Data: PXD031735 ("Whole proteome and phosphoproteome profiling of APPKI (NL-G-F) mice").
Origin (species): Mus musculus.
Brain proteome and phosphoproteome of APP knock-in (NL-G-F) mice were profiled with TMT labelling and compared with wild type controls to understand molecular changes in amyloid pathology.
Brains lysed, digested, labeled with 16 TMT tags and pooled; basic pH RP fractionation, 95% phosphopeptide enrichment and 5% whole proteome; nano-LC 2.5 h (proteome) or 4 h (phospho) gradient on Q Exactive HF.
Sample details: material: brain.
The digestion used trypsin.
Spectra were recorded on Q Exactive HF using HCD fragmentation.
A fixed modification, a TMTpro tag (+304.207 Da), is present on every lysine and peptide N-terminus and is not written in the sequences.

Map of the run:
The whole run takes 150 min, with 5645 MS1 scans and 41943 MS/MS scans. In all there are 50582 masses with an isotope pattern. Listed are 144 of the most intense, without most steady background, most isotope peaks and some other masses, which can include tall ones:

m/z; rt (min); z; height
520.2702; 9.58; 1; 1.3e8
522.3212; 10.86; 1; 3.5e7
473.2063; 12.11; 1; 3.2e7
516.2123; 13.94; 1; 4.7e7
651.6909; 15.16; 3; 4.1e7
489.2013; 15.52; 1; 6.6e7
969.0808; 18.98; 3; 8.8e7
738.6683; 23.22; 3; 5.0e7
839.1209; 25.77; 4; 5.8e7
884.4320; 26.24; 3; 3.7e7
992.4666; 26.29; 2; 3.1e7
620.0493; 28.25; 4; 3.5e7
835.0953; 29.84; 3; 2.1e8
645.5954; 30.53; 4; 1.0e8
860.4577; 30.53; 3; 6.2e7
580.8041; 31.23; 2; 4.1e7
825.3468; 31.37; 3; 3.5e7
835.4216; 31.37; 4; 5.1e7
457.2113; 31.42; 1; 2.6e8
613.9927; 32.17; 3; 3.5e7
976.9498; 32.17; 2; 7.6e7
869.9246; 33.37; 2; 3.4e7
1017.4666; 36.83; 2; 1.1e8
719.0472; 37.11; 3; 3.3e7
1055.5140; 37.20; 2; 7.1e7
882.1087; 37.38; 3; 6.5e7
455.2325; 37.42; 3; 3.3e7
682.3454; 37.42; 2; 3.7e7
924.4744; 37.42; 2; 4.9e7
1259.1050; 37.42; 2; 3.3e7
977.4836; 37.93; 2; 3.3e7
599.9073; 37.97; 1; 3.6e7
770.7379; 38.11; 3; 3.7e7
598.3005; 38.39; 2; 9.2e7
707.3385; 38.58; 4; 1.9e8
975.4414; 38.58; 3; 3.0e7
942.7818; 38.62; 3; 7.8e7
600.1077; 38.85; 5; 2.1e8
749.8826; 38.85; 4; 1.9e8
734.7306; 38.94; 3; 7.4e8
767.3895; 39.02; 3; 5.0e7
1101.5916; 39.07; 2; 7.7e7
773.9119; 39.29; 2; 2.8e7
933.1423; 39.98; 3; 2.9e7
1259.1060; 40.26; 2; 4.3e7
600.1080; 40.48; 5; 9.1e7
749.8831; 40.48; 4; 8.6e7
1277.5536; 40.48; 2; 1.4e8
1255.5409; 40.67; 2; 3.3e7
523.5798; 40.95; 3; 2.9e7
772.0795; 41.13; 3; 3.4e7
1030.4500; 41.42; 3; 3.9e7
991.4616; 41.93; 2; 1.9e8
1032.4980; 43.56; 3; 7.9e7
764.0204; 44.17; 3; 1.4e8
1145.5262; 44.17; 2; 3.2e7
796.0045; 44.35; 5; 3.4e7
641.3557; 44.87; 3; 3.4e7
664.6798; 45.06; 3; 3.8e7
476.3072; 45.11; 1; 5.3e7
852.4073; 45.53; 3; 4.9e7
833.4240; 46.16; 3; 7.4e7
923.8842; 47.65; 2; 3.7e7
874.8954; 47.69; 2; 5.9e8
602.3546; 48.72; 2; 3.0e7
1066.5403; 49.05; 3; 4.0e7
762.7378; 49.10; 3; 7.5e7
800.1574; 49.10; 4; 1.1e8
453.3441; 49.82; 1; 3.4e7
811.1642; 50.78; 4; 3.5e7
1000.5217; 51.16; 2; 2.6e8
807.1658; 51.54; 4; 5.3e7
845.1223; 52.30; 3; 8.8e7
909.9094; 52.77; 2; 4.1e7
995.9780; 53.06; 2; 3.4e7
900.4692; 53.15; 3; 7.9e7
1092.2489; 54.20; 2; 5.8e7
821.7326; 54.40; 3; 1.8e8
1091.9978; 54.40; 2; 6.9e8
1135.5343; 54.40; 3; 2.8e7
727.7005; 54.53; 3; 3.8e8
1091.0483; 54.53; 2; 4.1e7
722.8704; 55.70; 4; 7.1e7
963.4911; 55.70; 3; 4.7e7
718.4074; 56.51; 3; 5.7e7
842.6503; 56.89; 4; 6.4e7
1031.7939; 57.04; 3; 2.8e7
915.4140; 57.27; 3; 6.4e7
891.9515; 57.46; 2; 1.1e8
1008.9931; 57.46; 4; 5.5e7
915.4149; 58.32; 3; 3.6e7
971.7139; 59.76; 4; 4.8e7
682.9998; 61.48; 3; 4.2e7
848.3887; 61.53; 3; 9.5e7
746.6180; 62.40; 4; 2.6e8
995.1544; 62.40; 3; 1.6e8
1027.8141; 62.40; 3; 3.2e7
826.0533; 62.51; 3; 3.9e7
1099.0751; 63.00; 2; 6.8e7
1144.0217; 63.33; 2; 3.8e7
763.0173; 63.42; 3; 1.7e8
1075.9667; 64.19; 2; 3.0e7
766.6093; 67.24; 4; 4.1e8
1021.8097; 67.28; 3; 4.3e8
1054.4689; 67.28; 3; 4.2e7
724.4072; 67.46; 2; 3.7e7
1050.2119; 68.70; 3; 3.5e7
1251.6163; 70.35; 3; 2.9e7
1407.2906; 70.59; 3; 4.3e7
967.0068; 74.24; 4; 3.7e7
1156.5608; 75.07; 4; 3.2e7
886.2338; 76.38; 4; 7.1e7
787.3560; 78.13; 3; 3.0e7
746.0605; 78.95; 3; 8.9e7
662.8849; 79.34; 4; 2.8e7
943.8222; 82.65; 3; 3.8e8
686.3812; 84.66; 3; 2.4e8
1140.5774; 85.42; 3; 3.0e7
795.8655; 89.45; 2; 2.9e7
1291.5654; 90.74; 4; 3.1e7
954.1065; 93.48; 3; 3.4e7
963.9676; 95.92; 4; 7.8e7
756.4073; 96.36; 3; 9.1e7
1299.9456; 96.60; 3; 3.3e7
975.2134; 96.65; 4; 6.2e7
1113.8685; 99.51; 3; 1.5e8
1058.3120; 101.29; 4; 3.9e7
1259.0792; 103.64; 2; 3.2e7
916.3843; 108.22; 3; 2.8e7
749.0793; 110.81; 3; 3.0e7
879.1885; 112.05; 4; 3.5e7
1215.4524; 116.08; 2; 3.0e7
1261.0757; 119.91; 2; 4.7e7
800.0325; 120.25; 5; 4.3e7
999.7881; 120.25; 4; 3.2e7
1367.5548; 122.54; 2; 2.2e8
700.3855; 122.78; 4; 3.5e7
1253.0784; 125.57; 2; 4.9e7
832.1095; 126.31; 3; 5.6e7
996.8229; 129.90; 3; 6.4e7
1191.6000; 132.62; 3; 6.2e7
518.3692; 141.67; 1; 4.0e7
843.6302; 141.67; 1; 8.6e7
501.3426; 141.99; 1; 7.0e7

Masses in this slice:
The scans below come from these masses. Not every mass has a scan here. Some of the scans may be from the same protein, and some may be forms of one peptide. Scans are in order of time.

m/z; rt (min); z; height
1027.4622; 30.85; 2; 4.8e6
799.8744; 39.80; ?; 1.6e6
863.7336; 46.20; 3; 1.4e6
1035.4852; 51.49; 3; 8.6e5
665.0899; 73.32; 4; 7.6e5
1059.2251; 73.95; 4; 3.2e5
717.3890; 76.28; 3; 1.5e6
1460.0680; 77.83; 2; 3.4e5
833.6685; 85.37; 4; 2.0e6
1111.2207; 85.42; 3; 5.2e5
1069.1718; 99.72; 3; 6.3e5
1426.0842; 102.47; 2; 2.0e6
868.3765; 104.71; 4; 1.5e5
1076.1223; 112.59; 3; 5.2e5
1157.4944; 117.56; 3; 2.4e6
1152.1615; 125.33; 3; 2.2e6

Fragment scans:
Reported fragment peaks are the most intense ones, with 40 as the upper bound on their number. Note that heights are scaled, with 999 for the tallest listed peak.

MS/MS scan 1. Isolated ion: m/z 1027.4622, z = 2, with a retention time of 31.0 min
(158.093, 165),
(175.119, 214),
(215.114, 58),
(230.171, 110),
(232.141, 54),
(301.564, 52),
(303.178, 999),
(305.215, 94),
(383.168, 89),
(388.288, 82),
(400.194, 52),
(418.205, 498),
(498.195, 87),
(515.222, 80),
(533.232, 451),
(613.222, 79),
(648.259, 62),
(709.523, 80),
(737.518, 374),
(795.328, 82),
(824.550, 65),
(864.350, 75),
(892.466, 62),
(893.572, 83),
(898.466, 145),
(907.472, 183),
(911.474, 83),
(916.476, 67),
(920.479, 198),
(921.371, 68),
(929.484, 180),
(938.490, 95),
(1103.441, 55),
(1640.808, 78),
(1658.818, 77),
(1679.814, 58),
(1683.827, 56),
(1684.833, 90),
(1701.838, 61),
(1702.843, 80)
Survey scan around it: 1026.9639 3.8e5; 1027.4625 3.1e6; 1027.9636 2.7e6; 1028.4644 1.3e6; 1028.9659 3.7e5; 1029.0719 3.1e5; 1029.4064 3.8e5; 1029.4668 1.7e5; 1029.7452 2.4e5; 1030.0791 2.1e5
Matched peaks:
m/z 303.178: y3
m/z 418.205: y4
m/z 533.232: y5
m/z 737.518: b1
m/z 175.119: y1
m/z 158.093: y1-NH3
m/z 305.215: intact tag
m/z 893.572: b3-H3PO4
m/z 795.328: y7
m/z 515.222: y5-H2O
m/z 709.523: a1
m/z 864.350: y8-H3PO4
m/z 824.550: b2
m/z 648.259: y6
m/z 215.114: y2-NH3
m/z 232.141: y2
m/z 400.194: y4-H2O
Sequence: KSS(+79.97)TS(+79.97)FDDDAGR
Confidence: moderate
Close rivals: KSST(+79.97)S(+79.97)FDDDAGR, very low
The peaks do not settle the modification site.

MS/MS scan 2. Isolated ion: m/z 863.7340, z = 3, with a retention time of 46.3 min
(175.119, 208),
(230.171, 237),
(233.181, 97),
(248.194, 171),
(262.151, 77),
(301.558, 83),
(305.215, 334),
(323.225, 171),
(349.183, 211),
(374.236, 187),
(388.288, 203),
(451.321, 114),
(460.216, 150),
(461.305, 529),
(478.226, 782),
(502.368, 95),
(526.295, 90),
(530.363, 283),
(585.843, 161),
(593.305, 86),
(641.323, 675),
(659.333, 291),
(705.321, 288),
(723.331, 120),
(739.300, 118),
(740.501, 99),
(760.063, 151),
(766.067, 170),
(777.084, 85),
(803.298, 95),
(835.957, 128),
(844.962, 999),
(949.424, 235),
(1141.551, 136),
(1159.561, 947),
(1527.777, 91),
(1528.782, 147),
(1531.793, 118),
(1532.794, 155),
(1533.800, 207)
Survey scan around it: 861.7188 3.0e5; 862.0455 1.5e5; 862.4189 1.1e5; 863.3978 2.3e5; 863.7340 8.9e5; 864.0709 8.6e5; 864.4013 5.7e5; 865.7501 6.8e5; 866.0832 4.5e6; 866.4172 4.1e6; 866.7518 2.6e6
Matched peaks:
m/z 844.962: y13^2+
m/z 1159.561: y11
m/z 478.226: y4
m/z 305.215: intact tag
m/z 530.363: internal PK
m/z 949.424: y9
m/z 349.183: y3
m/z 175.119: y1
m/z 460.216: y4-H2O
m/z 1141.551: y11-H2O
m/z 835.957: y13-H2O^2+
m/z 740.501: internal PKPL
m/z 502.368: internal PK-CO
m/z 803.298: b4-H3PO4
m/z 262.151: y2
Sequence: S(+79.97)M(+15.99)S(+79.97)DPKPLSPTADESSR
Confidence: high

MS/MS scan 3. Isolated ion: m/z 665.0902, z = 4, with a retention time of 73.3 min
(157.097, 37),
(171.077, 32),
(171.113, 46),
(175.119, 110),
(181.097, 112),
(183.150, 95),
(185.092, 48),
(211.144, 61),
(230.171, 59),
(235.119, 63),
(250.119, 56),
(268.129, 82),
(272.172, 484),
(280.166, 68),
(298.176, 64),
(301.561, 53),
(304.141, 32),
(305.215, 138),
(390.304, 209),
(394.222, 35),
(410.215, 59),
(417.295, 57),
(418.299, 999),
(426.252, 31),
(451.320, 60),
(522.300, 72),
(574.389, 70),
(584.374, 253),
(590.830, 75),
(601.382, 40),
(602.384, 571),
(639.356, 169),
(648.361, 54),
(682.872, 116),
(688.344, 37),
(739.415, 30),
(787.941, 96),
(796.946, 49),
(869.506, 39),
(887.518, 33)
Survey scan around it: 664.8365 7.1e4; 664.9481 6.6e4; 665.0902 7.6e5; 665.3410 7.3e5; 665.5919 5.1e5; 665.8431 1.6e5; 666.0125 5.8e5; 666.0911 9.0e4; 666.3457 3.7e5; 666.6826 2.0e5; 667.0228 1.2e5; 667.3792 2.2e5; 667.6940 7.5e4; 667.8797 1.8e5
Matched peaks:
m/z 418.299: b1
m/z 602.384: b3
m/z 272.172: y2
m/z 584.374: b3-H2O
m/z 390.304: a1
m/z 305.215: intact tag
m/z 175.119: y1
m/z 183.150: internal PL-CO
m/z 574.389: a3
m/z 280.166: internal SPL-H2O
m/z 298.176: internal SPL
m/z 235.119: internal PH
m/z 211.144: internal PL
m/z 648.361: y9-H3PO4^2+
m/z 185.092: internal PS
m/z 869.506: b6-H2O
m/z 157.097: internal PS-CO
m/z 688.344: y9-H2O^2+
m/z 887.518: b6
Sequence: LPSPTSPLS(+79.97)PHSNKSS(+79.97)PR
Confidence: very low
Close rivals: LPSPTS(+79.97)PLSPHSNKSS(+79.97)PR, very low; LPSPTSPLSPHSNKS(+79.97)S(+79.97)PR, very low; LPSPTSPLSPHS(+79.97)NKSS(+79.97)PR, very low
The peaks do not settle the modification site.

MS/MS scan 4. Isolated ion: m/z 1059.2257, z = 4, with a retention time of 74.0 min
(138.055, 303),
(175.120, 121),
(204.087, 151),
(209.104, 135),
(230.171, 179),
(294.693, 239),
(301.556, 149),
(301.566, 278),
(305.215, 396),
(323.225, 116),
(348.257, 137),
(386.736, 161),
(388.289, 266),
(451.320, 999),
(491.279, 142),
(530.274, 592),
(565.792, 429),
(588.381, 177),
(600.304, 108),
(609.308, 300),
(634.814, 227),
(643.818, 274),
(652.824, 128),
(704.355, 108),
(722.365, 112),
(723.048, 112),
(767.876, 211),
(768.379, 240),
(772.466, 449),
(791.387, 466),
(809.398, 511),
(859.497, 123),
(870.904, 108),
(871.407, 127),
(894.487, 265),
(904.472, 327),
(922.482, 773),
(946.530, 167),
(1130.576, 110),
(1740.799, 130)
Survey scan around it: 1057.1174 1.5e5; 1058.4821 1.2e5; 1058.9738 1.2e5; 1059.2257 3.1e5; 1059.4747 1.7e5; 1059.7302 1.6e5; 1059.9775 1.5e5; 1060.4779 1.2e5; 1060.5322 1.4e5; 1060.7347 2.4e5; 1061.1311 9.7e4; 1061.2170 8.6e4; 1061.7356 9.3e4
Matched peaks:
m/z 451.320: y1
m/z 922.482: b7
m/z 530.274: b8^2+
m/z 809.398: b6
m/z 791.387: b6-H2O
m/z 772.466: y4
m/z 565.792: b9^2+
m/z 305.215: intact tag
m/z 904.472: b7-H2O
m/z 609.308: b10^2+
m/z 643.818: b11-H2O^2+
m/z 894.487: a7
m/z 768.379: b13-H3PO4^2+ 13C
m/z 294.693: y2^2+
m/z 767.876: b13-H3PO4^2+
m/z 588.381: y2
m/z 946.530: y6
m/z 386.736: y4^2+
m/z 491.279: b2
m/z 209.104: internal HA
m/z 652.824: b11^2+
m/z 859.497: y5
m/z 722.365: b5
m/z 1130.576: b9
m/z 600.304: b10-H2O^2+
m/z 704.355: b5-H2O
Sequence: GEGSSSLHASSFT(+79.97)PGTS(+79.97)PTSVSSLDEDSDSSPSHK with an M+1 precursor
Confidence: very low
Close rivals: GEGSSSLHASSFT(+79.97)PGTSPTSVSSLDEDS(+79.97)DSSPSHK with an M+1 precursor, very low; GEGSSSLHASS(+79.97)FTPGTS(+79.97)PTSVSSLDEDSDSSPSHK with an M+1 precursor, very low; GEGSSSLHASSFT(+79.97)PGTSPTSVS(+79.97)SLDEDSDSSPSHK with an M+1 precursor, very low
The peaks do not settle the modification site.

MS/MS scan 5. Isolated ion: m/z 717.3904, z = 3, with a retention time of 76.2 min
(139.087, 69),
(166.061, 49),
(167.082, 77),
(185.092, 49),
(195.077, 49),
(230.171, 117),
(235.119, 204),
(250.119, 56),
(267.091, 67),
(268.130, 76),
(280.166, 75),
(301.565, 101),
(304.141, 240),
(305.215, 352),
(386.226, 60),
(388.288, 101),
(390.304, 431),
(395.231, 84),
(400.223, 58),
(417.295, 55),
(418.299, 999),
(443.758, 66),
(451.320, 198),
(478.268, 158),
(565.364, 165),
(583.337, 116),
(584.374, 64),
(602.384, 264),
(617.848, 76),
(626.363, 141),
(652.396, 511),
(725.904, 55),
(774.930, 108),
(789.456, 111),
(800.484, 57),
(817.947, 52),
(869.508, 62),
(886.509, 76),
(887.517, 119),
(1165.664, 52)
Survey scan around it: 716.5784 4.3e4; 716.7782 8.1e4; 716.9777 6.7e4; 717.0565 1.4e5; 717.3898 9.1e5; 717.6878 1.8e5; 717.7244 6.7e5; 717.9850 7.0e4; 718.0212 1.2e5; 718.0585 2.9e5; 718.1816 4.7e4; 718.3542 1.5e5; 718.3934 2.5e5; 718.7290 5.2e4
Matched peaks:
m/z 418.299: b1
m/z 652.396: y3
m/z 390.304: a1
m/z 305.215: intact tag
m/z 602.384: b3
m/z 235.119: internal PH
m/z 451.320: y1
m/z 565.364: y2
m/z 478.268: y6-H3PO4^2+
m/z 887.517: b6
m/z 583.337: y8-H3PO4^2+
m/z 789.456: y4
m/z 395.231: y4^2+
m/z 167.082: internal PS-H2O
m/z 886.509: y5
m/z 443.758: y5^2+
m/z 584.374: b3-H2O
m/z 869.508: b6-H2O
m/z 386.226: y4-H2O^2+
m/z 800.484: b5
m/z 725.904: y11-H3PO4^2+
m/z 817.947: y13-H3PO4^2+
m/z 1165.664: y8-H3PO4
m/z 185.092: internal PS
Sequence: LPSPTSPLS(+79.97)PHSNK
Confidence: very high

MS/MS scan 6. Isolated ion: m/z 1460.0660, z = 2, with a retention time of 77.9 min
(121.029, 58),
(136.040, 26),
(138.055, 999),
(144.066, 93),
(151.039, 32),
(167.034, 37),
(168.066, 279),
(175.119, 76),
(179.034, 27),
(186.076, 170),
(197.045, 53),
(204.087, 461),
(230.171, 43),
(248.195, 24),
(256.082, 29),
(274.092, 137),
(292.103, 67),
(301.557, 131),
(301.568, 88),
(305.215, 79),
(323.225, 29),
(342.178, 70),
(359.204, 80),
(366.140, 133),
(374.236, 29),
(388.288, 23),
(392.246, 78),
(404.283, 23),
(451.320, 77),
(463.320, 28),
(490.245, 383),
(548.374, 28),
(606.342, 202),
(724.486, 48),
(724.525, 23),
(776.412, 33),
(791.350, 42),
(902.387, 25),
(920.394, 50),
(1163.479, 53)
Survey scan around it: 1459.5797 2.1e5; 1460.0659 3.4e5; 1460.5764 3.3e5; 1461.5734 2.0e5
Matched peaks:
m/z 490.245: y4
m/z 606.342: b3
m/z 359.204: y3
m/z 305.215: intact tag
m/z 392.246: b1
m/z 175.119: y1
m/z 342.178: y3-NH3
m/z 1163.479: y9
m/z 920.394: y7
m/z 791.350: y6
m/z 776.412: b5-H3PO4
m/z 463.320: a2
m/z 902.387: y7-H2O
Sequence: SVDTS(+79.97)VQT(+79.97)DDEDQDEWDMPSR
Confidence: low
Close rivals: SVDT(+79.97)SVQT(+79.97)DDEDQDEWDMPSR, low
The peaks do not settle the modification site.

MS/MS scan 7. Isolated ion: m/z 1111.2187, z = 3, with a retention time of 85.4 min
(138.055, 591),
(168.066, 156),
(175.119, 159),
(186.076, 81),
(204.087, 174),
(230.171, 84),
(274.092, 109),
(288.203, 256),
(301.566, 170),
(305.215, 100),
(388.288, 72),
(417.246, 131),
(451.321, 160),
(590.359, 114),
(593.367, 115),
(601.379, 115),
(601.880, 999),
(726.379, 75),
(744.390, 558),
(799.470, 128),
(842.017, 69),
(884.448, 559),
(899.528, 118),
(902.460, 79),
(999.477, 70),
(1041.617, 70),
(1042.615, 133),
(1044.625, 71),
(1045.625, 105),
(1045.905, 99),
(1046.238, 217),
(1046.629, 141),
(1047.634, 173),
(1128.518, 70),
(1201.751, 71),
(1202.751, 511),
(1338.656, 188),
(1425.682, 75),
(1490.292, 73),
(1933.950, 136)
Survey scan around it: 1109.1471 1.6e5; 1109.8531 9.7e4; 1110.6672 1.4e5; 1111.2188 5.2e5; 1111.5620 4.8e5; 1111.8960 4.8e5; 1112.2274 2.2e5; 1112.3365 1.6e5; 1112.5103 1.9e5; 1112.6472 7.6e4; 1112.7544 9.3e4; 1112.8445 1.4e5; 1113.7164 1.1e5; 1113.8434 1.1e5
Matched peaks:
m/z 601.880: b5-H3PO4^2+
m/z 884.448: y8-H3PO4
m/z 744.390: y6
m/z 1202.751: b5-H3PO4
m/z 288.203: y2
m/z 1338.656: y12-H3PO4
m/z 175.119: y1
m/z 1933.950: y18-H3PO4
m/z 417.246: y3
m/z 799.470: b9-H3PO4^2+
m/z 899.528: b11-H3PO4^2+
m/z 590.359: b2
m/z 305.215: intact tag
m/z 726.379: y6-H2O
m/z 1425.682: y13-H3PO4
m/z 1128.518: y10-H3PO4
m/z 999.477: y9-H3PO4
Sequence: ERPKT(+79.97)PPSNLSPIEDAS(+79.97)PTEELR
Confidence: very high

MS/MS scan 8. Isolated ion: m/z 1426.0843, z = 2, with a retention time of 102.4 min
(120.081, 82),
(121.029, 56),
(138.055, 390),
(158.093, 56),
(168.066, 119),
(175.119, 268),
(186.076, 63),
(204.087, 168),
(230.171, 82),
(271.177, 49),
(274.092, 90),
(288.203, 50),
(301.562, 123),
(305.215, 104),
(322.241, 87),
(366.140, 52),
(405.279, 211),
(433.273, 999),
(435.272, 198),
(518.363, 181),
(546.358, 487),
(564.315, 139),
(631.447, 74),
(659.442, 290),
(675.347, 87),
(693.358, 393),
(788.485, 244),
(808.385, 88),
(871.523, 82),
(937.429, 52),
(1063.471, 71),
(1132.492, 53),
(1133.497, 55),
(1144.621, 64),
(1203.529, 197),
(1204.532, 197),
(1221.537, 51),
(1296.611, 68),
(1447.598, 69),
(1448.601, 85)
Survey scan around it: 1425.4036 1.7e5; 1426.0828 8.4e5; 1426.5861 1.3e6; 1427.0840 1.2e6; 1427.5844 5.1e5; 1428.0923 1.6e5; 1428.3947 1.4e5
Matched peaks:
m/z 433.273: b1
m/z 546.358: b2
m/z 693.358: y5
m/z 659.442: b3
m/z 175.119: y1
m/z 788.485: b4
m/z 405.279: a1
m/z 435.272: y3
m/z 518.363: a2
m/z 564.315: y4
m/z 305.215: intact tag
m/z 808.385: y6
m/z 675.347: y5-H2O
m/z 120.081: imm F
m/z 871.523: b5-CH4SO
m/z 631.447: a3
m/z 1063.471: y9-H3PO4
m/z 158.093: y1-NH3
m/z 937.429: y7
m/z 1221.537: y11-H3PO4
m/z 288.203: y2
m/z 271.177: y2-NH3
Sequence: QIIEM(+15.99)S(+79.97)ADEDASGS(+79.97)EDEEFIR
Confidence: high
Close rivals: QIIEM(+15.99)S(+79.97)ADEDAS(+79.97)GSEDEEFIR, very low
The peaks do not settle the modification site.

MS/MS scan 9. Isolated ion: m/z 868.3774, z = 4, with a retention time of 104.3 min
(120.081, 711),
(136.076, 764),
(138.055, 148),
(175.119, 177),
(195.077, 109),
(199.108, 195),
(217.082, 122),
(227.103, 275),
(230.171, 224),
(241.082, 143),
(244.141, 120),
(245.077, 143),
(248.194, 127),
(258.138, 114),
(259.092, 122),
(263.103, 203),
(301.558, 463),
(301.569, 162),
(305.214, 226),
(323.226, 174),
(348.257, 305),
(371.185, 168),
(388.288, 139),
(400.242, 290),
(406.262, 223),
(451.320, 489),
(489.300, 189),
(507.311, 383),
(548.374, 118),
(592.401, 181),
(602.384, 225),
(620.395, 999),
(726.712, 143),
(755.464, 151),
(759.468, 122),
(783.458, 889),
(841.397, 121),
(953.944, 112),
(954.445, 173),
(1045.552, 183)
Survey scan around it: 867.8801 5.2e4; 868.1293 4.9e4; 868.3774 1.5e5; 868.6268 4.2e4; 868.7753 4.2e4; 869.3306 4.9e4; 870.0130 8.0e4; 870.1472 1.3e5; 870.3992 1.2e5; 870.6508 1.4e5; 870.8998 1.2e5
Matched peaks:
m/z 620.395: b3
m/z 783.458: b4
m/z 136.076: imm Y
m/z 120.081: imm F
m/z 507.311: b2
m/z 400.242: y3-H3PO4
m/z 227.103: internal EP
m/z 305.214: intact tag
m/z 602.384: b3-H2O
m/z 406.262: b1
m/z 263.103: internal FD
m/z 199.108: internal EP-CO
m/z 489.300: b2-H2O
m/z 1045.552: b6
m/z 592.401: a3
m/z 175.119: y1
m/z 371.185: y6-H3PO4^2+
m/z 755.464: a4
m/z 241.082: internal EE-H2O
m/z 245.077: internal DE
m/z 259.092: internal EE
m/z 217.082: internal ES
m/z 244.141: y2-H3PO4
m/z 258.138: y4-H3PO4^2+
Sequence: TTLYFDEEPELEM(+15.99)ESLTDS(+79.97)PEDRS(+79.97)R with an M+1 precursor
Confidence: low
Close rivals: TTLYFDEEPELEM(+15.99)ES(+79.97)LTDSPEDRS(+79.97)R with an M+1 precursor, very low; TTLYFDEEPELEM(+15.99)ESLT(+79.97)DSPEDRS(+79.97)R with an M+1 precursor, very low
The peaks do not settle the modification site.

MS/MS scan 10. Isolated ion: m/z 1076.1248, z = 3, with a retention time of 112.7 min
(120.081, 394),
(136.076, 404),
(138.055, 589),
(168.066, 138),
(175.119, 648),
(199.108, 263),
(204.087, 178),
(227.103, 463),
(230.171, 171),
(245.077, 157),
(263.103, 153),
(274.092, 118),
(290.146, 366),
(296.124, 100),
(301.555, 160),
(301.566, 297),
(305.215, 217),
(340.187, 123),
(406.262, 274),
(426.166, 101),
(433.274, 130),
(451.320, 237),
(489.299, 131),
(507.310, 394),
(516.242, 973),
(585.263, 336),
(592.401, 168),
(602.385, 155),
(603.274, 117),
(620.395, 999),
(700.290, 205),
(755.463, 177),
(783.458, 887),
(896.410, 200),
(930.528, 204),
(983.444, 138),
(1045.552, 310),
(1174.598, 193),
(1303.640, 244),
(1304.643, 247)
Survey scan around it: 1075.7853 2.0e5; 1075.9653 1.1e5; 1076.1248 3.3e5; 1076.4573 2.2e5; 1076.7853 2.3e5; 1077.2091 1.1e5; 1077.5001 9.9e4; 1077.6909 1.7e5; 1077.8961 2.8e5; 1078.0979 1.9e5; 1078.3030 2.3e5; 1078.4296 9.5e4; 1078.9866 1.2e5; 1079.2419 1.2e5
Matched peaks:
m/z 620.395: b3
m/z 516.242: y4
m/z 783.458: b4
m/z 175.119: y1
m/z 227.103: internal EP
m/z 136.076: imm Y
m/z 120.081: imm F
m/z 507.310: b2
m/z 290.146: y2
m/z 585.263: y5-H3PO4
m/z 1045.552: b6
m/z 406.262: b1
m/z 199.108: internal EP-CO
m/z 1304.643: b8 13C
m/z 1303.640: b8
m/z 305.215: intact tag
m/z 700.290: y6-H3PO4
m/z 930.528: b5
m/z 1174.598: b7
m/z 755.463: a4
m/z 592.401: a3
m/z 245.077: internal DE
m/z 602.385: b3-H2O
m/z 263.103: internal FD
m/z 489.299: b2-H2O
m/z 340.187: internal PEL
m/z 426.166: internal YFD
Sequence: TTLYFDEEPELEM(+15.99)ES(+79.97)LTDS(+79.97)PEDR
Confidence: low
Close rivals: TTLYFDEEPELEM(+15.99)ESLT(+79.97)DS(+79.97)PEDR, very low
The peaks do not settle the modification site.

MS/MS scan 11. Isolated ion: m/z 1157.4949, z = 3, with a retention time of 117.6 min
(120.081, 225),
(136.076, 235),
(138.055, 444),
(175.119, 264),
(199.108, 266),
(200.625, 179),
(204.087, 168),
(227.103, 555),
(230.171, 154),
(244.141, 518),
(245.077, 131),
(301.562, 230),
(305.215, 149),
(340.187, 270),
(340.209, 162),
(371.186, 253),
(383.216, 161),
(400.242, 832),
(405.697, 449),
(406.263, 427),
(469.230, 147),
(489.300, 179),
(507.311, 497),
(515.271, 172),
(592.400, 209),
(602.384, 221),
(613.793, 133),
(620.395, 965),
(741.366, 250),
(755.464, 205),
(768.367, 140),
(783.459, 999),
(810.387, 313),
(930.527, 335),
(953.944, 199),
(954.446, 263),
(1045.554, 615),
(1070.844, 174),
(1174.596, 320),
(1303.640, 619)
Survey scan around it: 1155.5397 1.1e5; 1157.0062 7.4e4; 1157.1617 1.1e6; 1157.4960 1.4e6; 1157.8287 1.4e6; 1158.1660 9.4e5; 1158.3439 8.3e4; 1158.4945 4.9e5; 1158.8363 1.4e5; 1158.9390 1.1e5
Matched peaks:
m/z 783.459: b4
m/z 620.395: b3
m/z 400.242: y3-H3PO4
m/z 1303.640: b8
m/z 1045.554: b6
m/z 227.103: internal EP
m/z 244.141: y2-H3PO4
m/z 507.311: b2
m/z 406.263: b1
m/z 930.527: b5
m/z 1174.596: b7
m/z 340.187: internal PEL
m/z 199.108: internal EP-CO
m/z 175.119: y1
m/z 371.186: y6-H3PO4^2+
m/z 741.366: y6-H3PO4
m/z 136.076: imm Y
m/z 120.081: imm F
m/z 602.384: b3-H2O
m/z 592.400: a3
m/z 755.464: a4
m/z 200.625: y3-H3PO4^2+
m/z 489.300: b2-H2O
m/z 515.271: y4-H3PO4
m/z 305.215: intact tag
m/z 469.230: internal EPEL
m/z 245.077: internal DE
Sequence: TTLYFDEEPELEM(+15.99)ESLTDS(+79.97)PEDRS(+79.97)R with an M+1 precursor
Confidence: moderate
Close rivals: TTLYFDEEPELEM(+15.99)ES(+79.97)LTDSPEDRS(+79.97)R with an M+1 precursor, very low; TTLYFDEEPELEM(+15.99)ESLT(+79.97)DSPEDRS(+79.97)R with an M+1 precursor, very low
The peaks do not settle the modification site.

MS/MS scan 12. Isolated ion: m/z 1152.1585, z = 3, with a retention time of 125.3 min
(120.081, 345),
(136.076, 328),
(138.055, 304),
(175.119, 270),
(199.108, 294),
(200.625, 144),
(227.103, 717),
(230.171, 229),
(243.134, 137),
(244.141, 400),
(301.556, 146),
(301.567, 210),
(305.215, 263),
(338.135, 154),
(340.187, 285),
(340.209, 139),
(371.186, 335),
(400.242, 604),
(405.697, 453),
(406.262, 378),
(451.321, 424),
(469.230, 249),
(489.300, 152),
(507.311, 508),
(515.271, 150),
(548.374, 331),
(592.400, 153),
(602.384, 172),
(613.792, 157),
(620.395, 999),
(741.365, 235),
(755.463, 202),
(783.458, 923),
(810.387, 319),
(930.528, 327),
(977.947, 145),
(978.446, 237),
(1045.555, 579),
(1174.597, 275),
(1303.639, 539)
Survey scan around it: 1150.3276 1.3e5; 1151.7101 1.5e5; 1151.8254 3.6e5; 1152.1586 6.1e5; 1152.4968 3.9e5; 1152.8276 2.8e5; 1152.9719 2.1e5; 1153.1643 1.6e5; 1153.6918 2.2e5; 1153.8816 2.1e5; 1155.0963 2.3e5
Matched peaks:
m/z 620.395: b3
m/z 783.458: b4
m/z 227.103: internal EP
m/z 400.242: y3-H3PO4
m/z 1045.555: b6
m/z 1303.639: b8
m/z 507.311: b2
m/z 244.141: y2-H3PO4
m/z 406.262: b1
m/z 120.081: imm F
m/z 371.186: y6-H3PO4^2+
m/z 136.076: imm Y
m/z 930.528: b5
m/z 199.108: internal EP-CO
m/z 340.187: internal PEL
m/z 1174.597: b7
m/z 175.119: y1
m/z 305.215: intact tag
m/z 469.230: internal EPEL
m/z 741.365: y6-H3PO4
m/z 755.463: a4
m/z 602.384: b3-H2O
m/z 592.400: a3
m/z 489.300: b2-H2O
m/z 515.271: y4-H3PO4
m/z 200.625: y3-H3PO4^2+
m/z 243.134: internal EL
Sequence: TTLYFDEEPELEMESLTDS(+79.97)PEDRS(+79.97)R with an M+1 precursor
Confidence: moderate
Close rivals: TTLYFDEEPELEMES(+79.97)LTDSPEDRS(+79.97)R with an M+1 precursor, very low; TTLYFDEEPELEMESLT(+79.97)DSPEDRS(+79.97)R with an M+1 precursor, very low
The peaks do not settle the modification site.

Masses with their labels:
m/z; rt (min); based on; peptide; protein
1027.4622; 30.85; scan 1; KSS(+79.97)TS(+79.97)FDDDAGR (site uncertain); Pclo
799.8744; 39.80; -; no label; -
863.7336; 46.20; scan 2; S(+79.97)M(+15.99)S(+79.97)DPKPLSPTADESSR; Pclo
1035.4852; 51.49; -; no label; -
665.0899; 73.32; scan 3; LPSPTSPLS(+79.97)PHSNKSS(+79.97)PR (only a guess); Pclo, if the peptide is right
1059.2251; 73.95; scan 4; GEGSSSLHASSFT(+79.97)PGTS(+79.97)PTSVSSLDEDSDSSPSHK with an M+1 precursor (only a guess); Pclo, if the peptide is right
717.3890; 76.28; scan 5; LPSPTSPLS(+79.97)PHSNK; Pclo
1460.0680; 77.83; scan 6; SVDTS(+79.97)VQT(+79.97)DDEDQDEWDMPSR (site uncertain); Pclo
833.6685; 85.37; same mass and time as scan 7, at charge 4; ERPKT(+79.97)PPSNLSPIEDAS(+79.97)PTEELR; Pclo
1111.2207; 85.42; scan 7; ERPKT(+79.97)PPSNLSPIEDAS(+79.97)PTEELR; Pclo
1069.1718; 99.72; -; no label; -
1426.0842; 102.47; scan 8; QIIEM(+15.99)S(+79.97)ADEDASGS(+79.97)EDEEFIR (site uncertain); Pclo
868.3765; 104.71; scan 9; TTLYFDEEPELEM(+15.99)ESLTDS(+79.97)PEDRS(+79.97)R with an M+1 precursor (site uncertain); Pclo
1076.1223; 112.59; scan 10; TTLYFDEEPELEM(+15.99)ES(+79.97)LTDS(+79.97)PEDR (site uncertain); Pclo
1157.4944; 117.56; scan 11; TTLYFDEEPELEM(+15.99)ESLTDS(+79.97)PEDRS(+79.97)R with an M+1 precursor (site uncertain); Pclo
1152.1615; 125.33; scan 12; TTLYFDEEPELEMESLTDS(+79.97)PEDRS(+79.97)R with an M+1 precursor (site uncertain); Pclo

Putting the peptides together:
- Scans 1, 2, 5, 6, 7, 8, 9, 10, 11 and 12: 8 peptides of Protein piccolo (Pclo, Q9QYX7). These scans cover residues 1494-1514, 1549-1560, 1624-1648, 1756-1778, 2487-2500, 3396-3416 and 3608-3624 of its 5068 residues. Scans 3 and 4 may belong here too.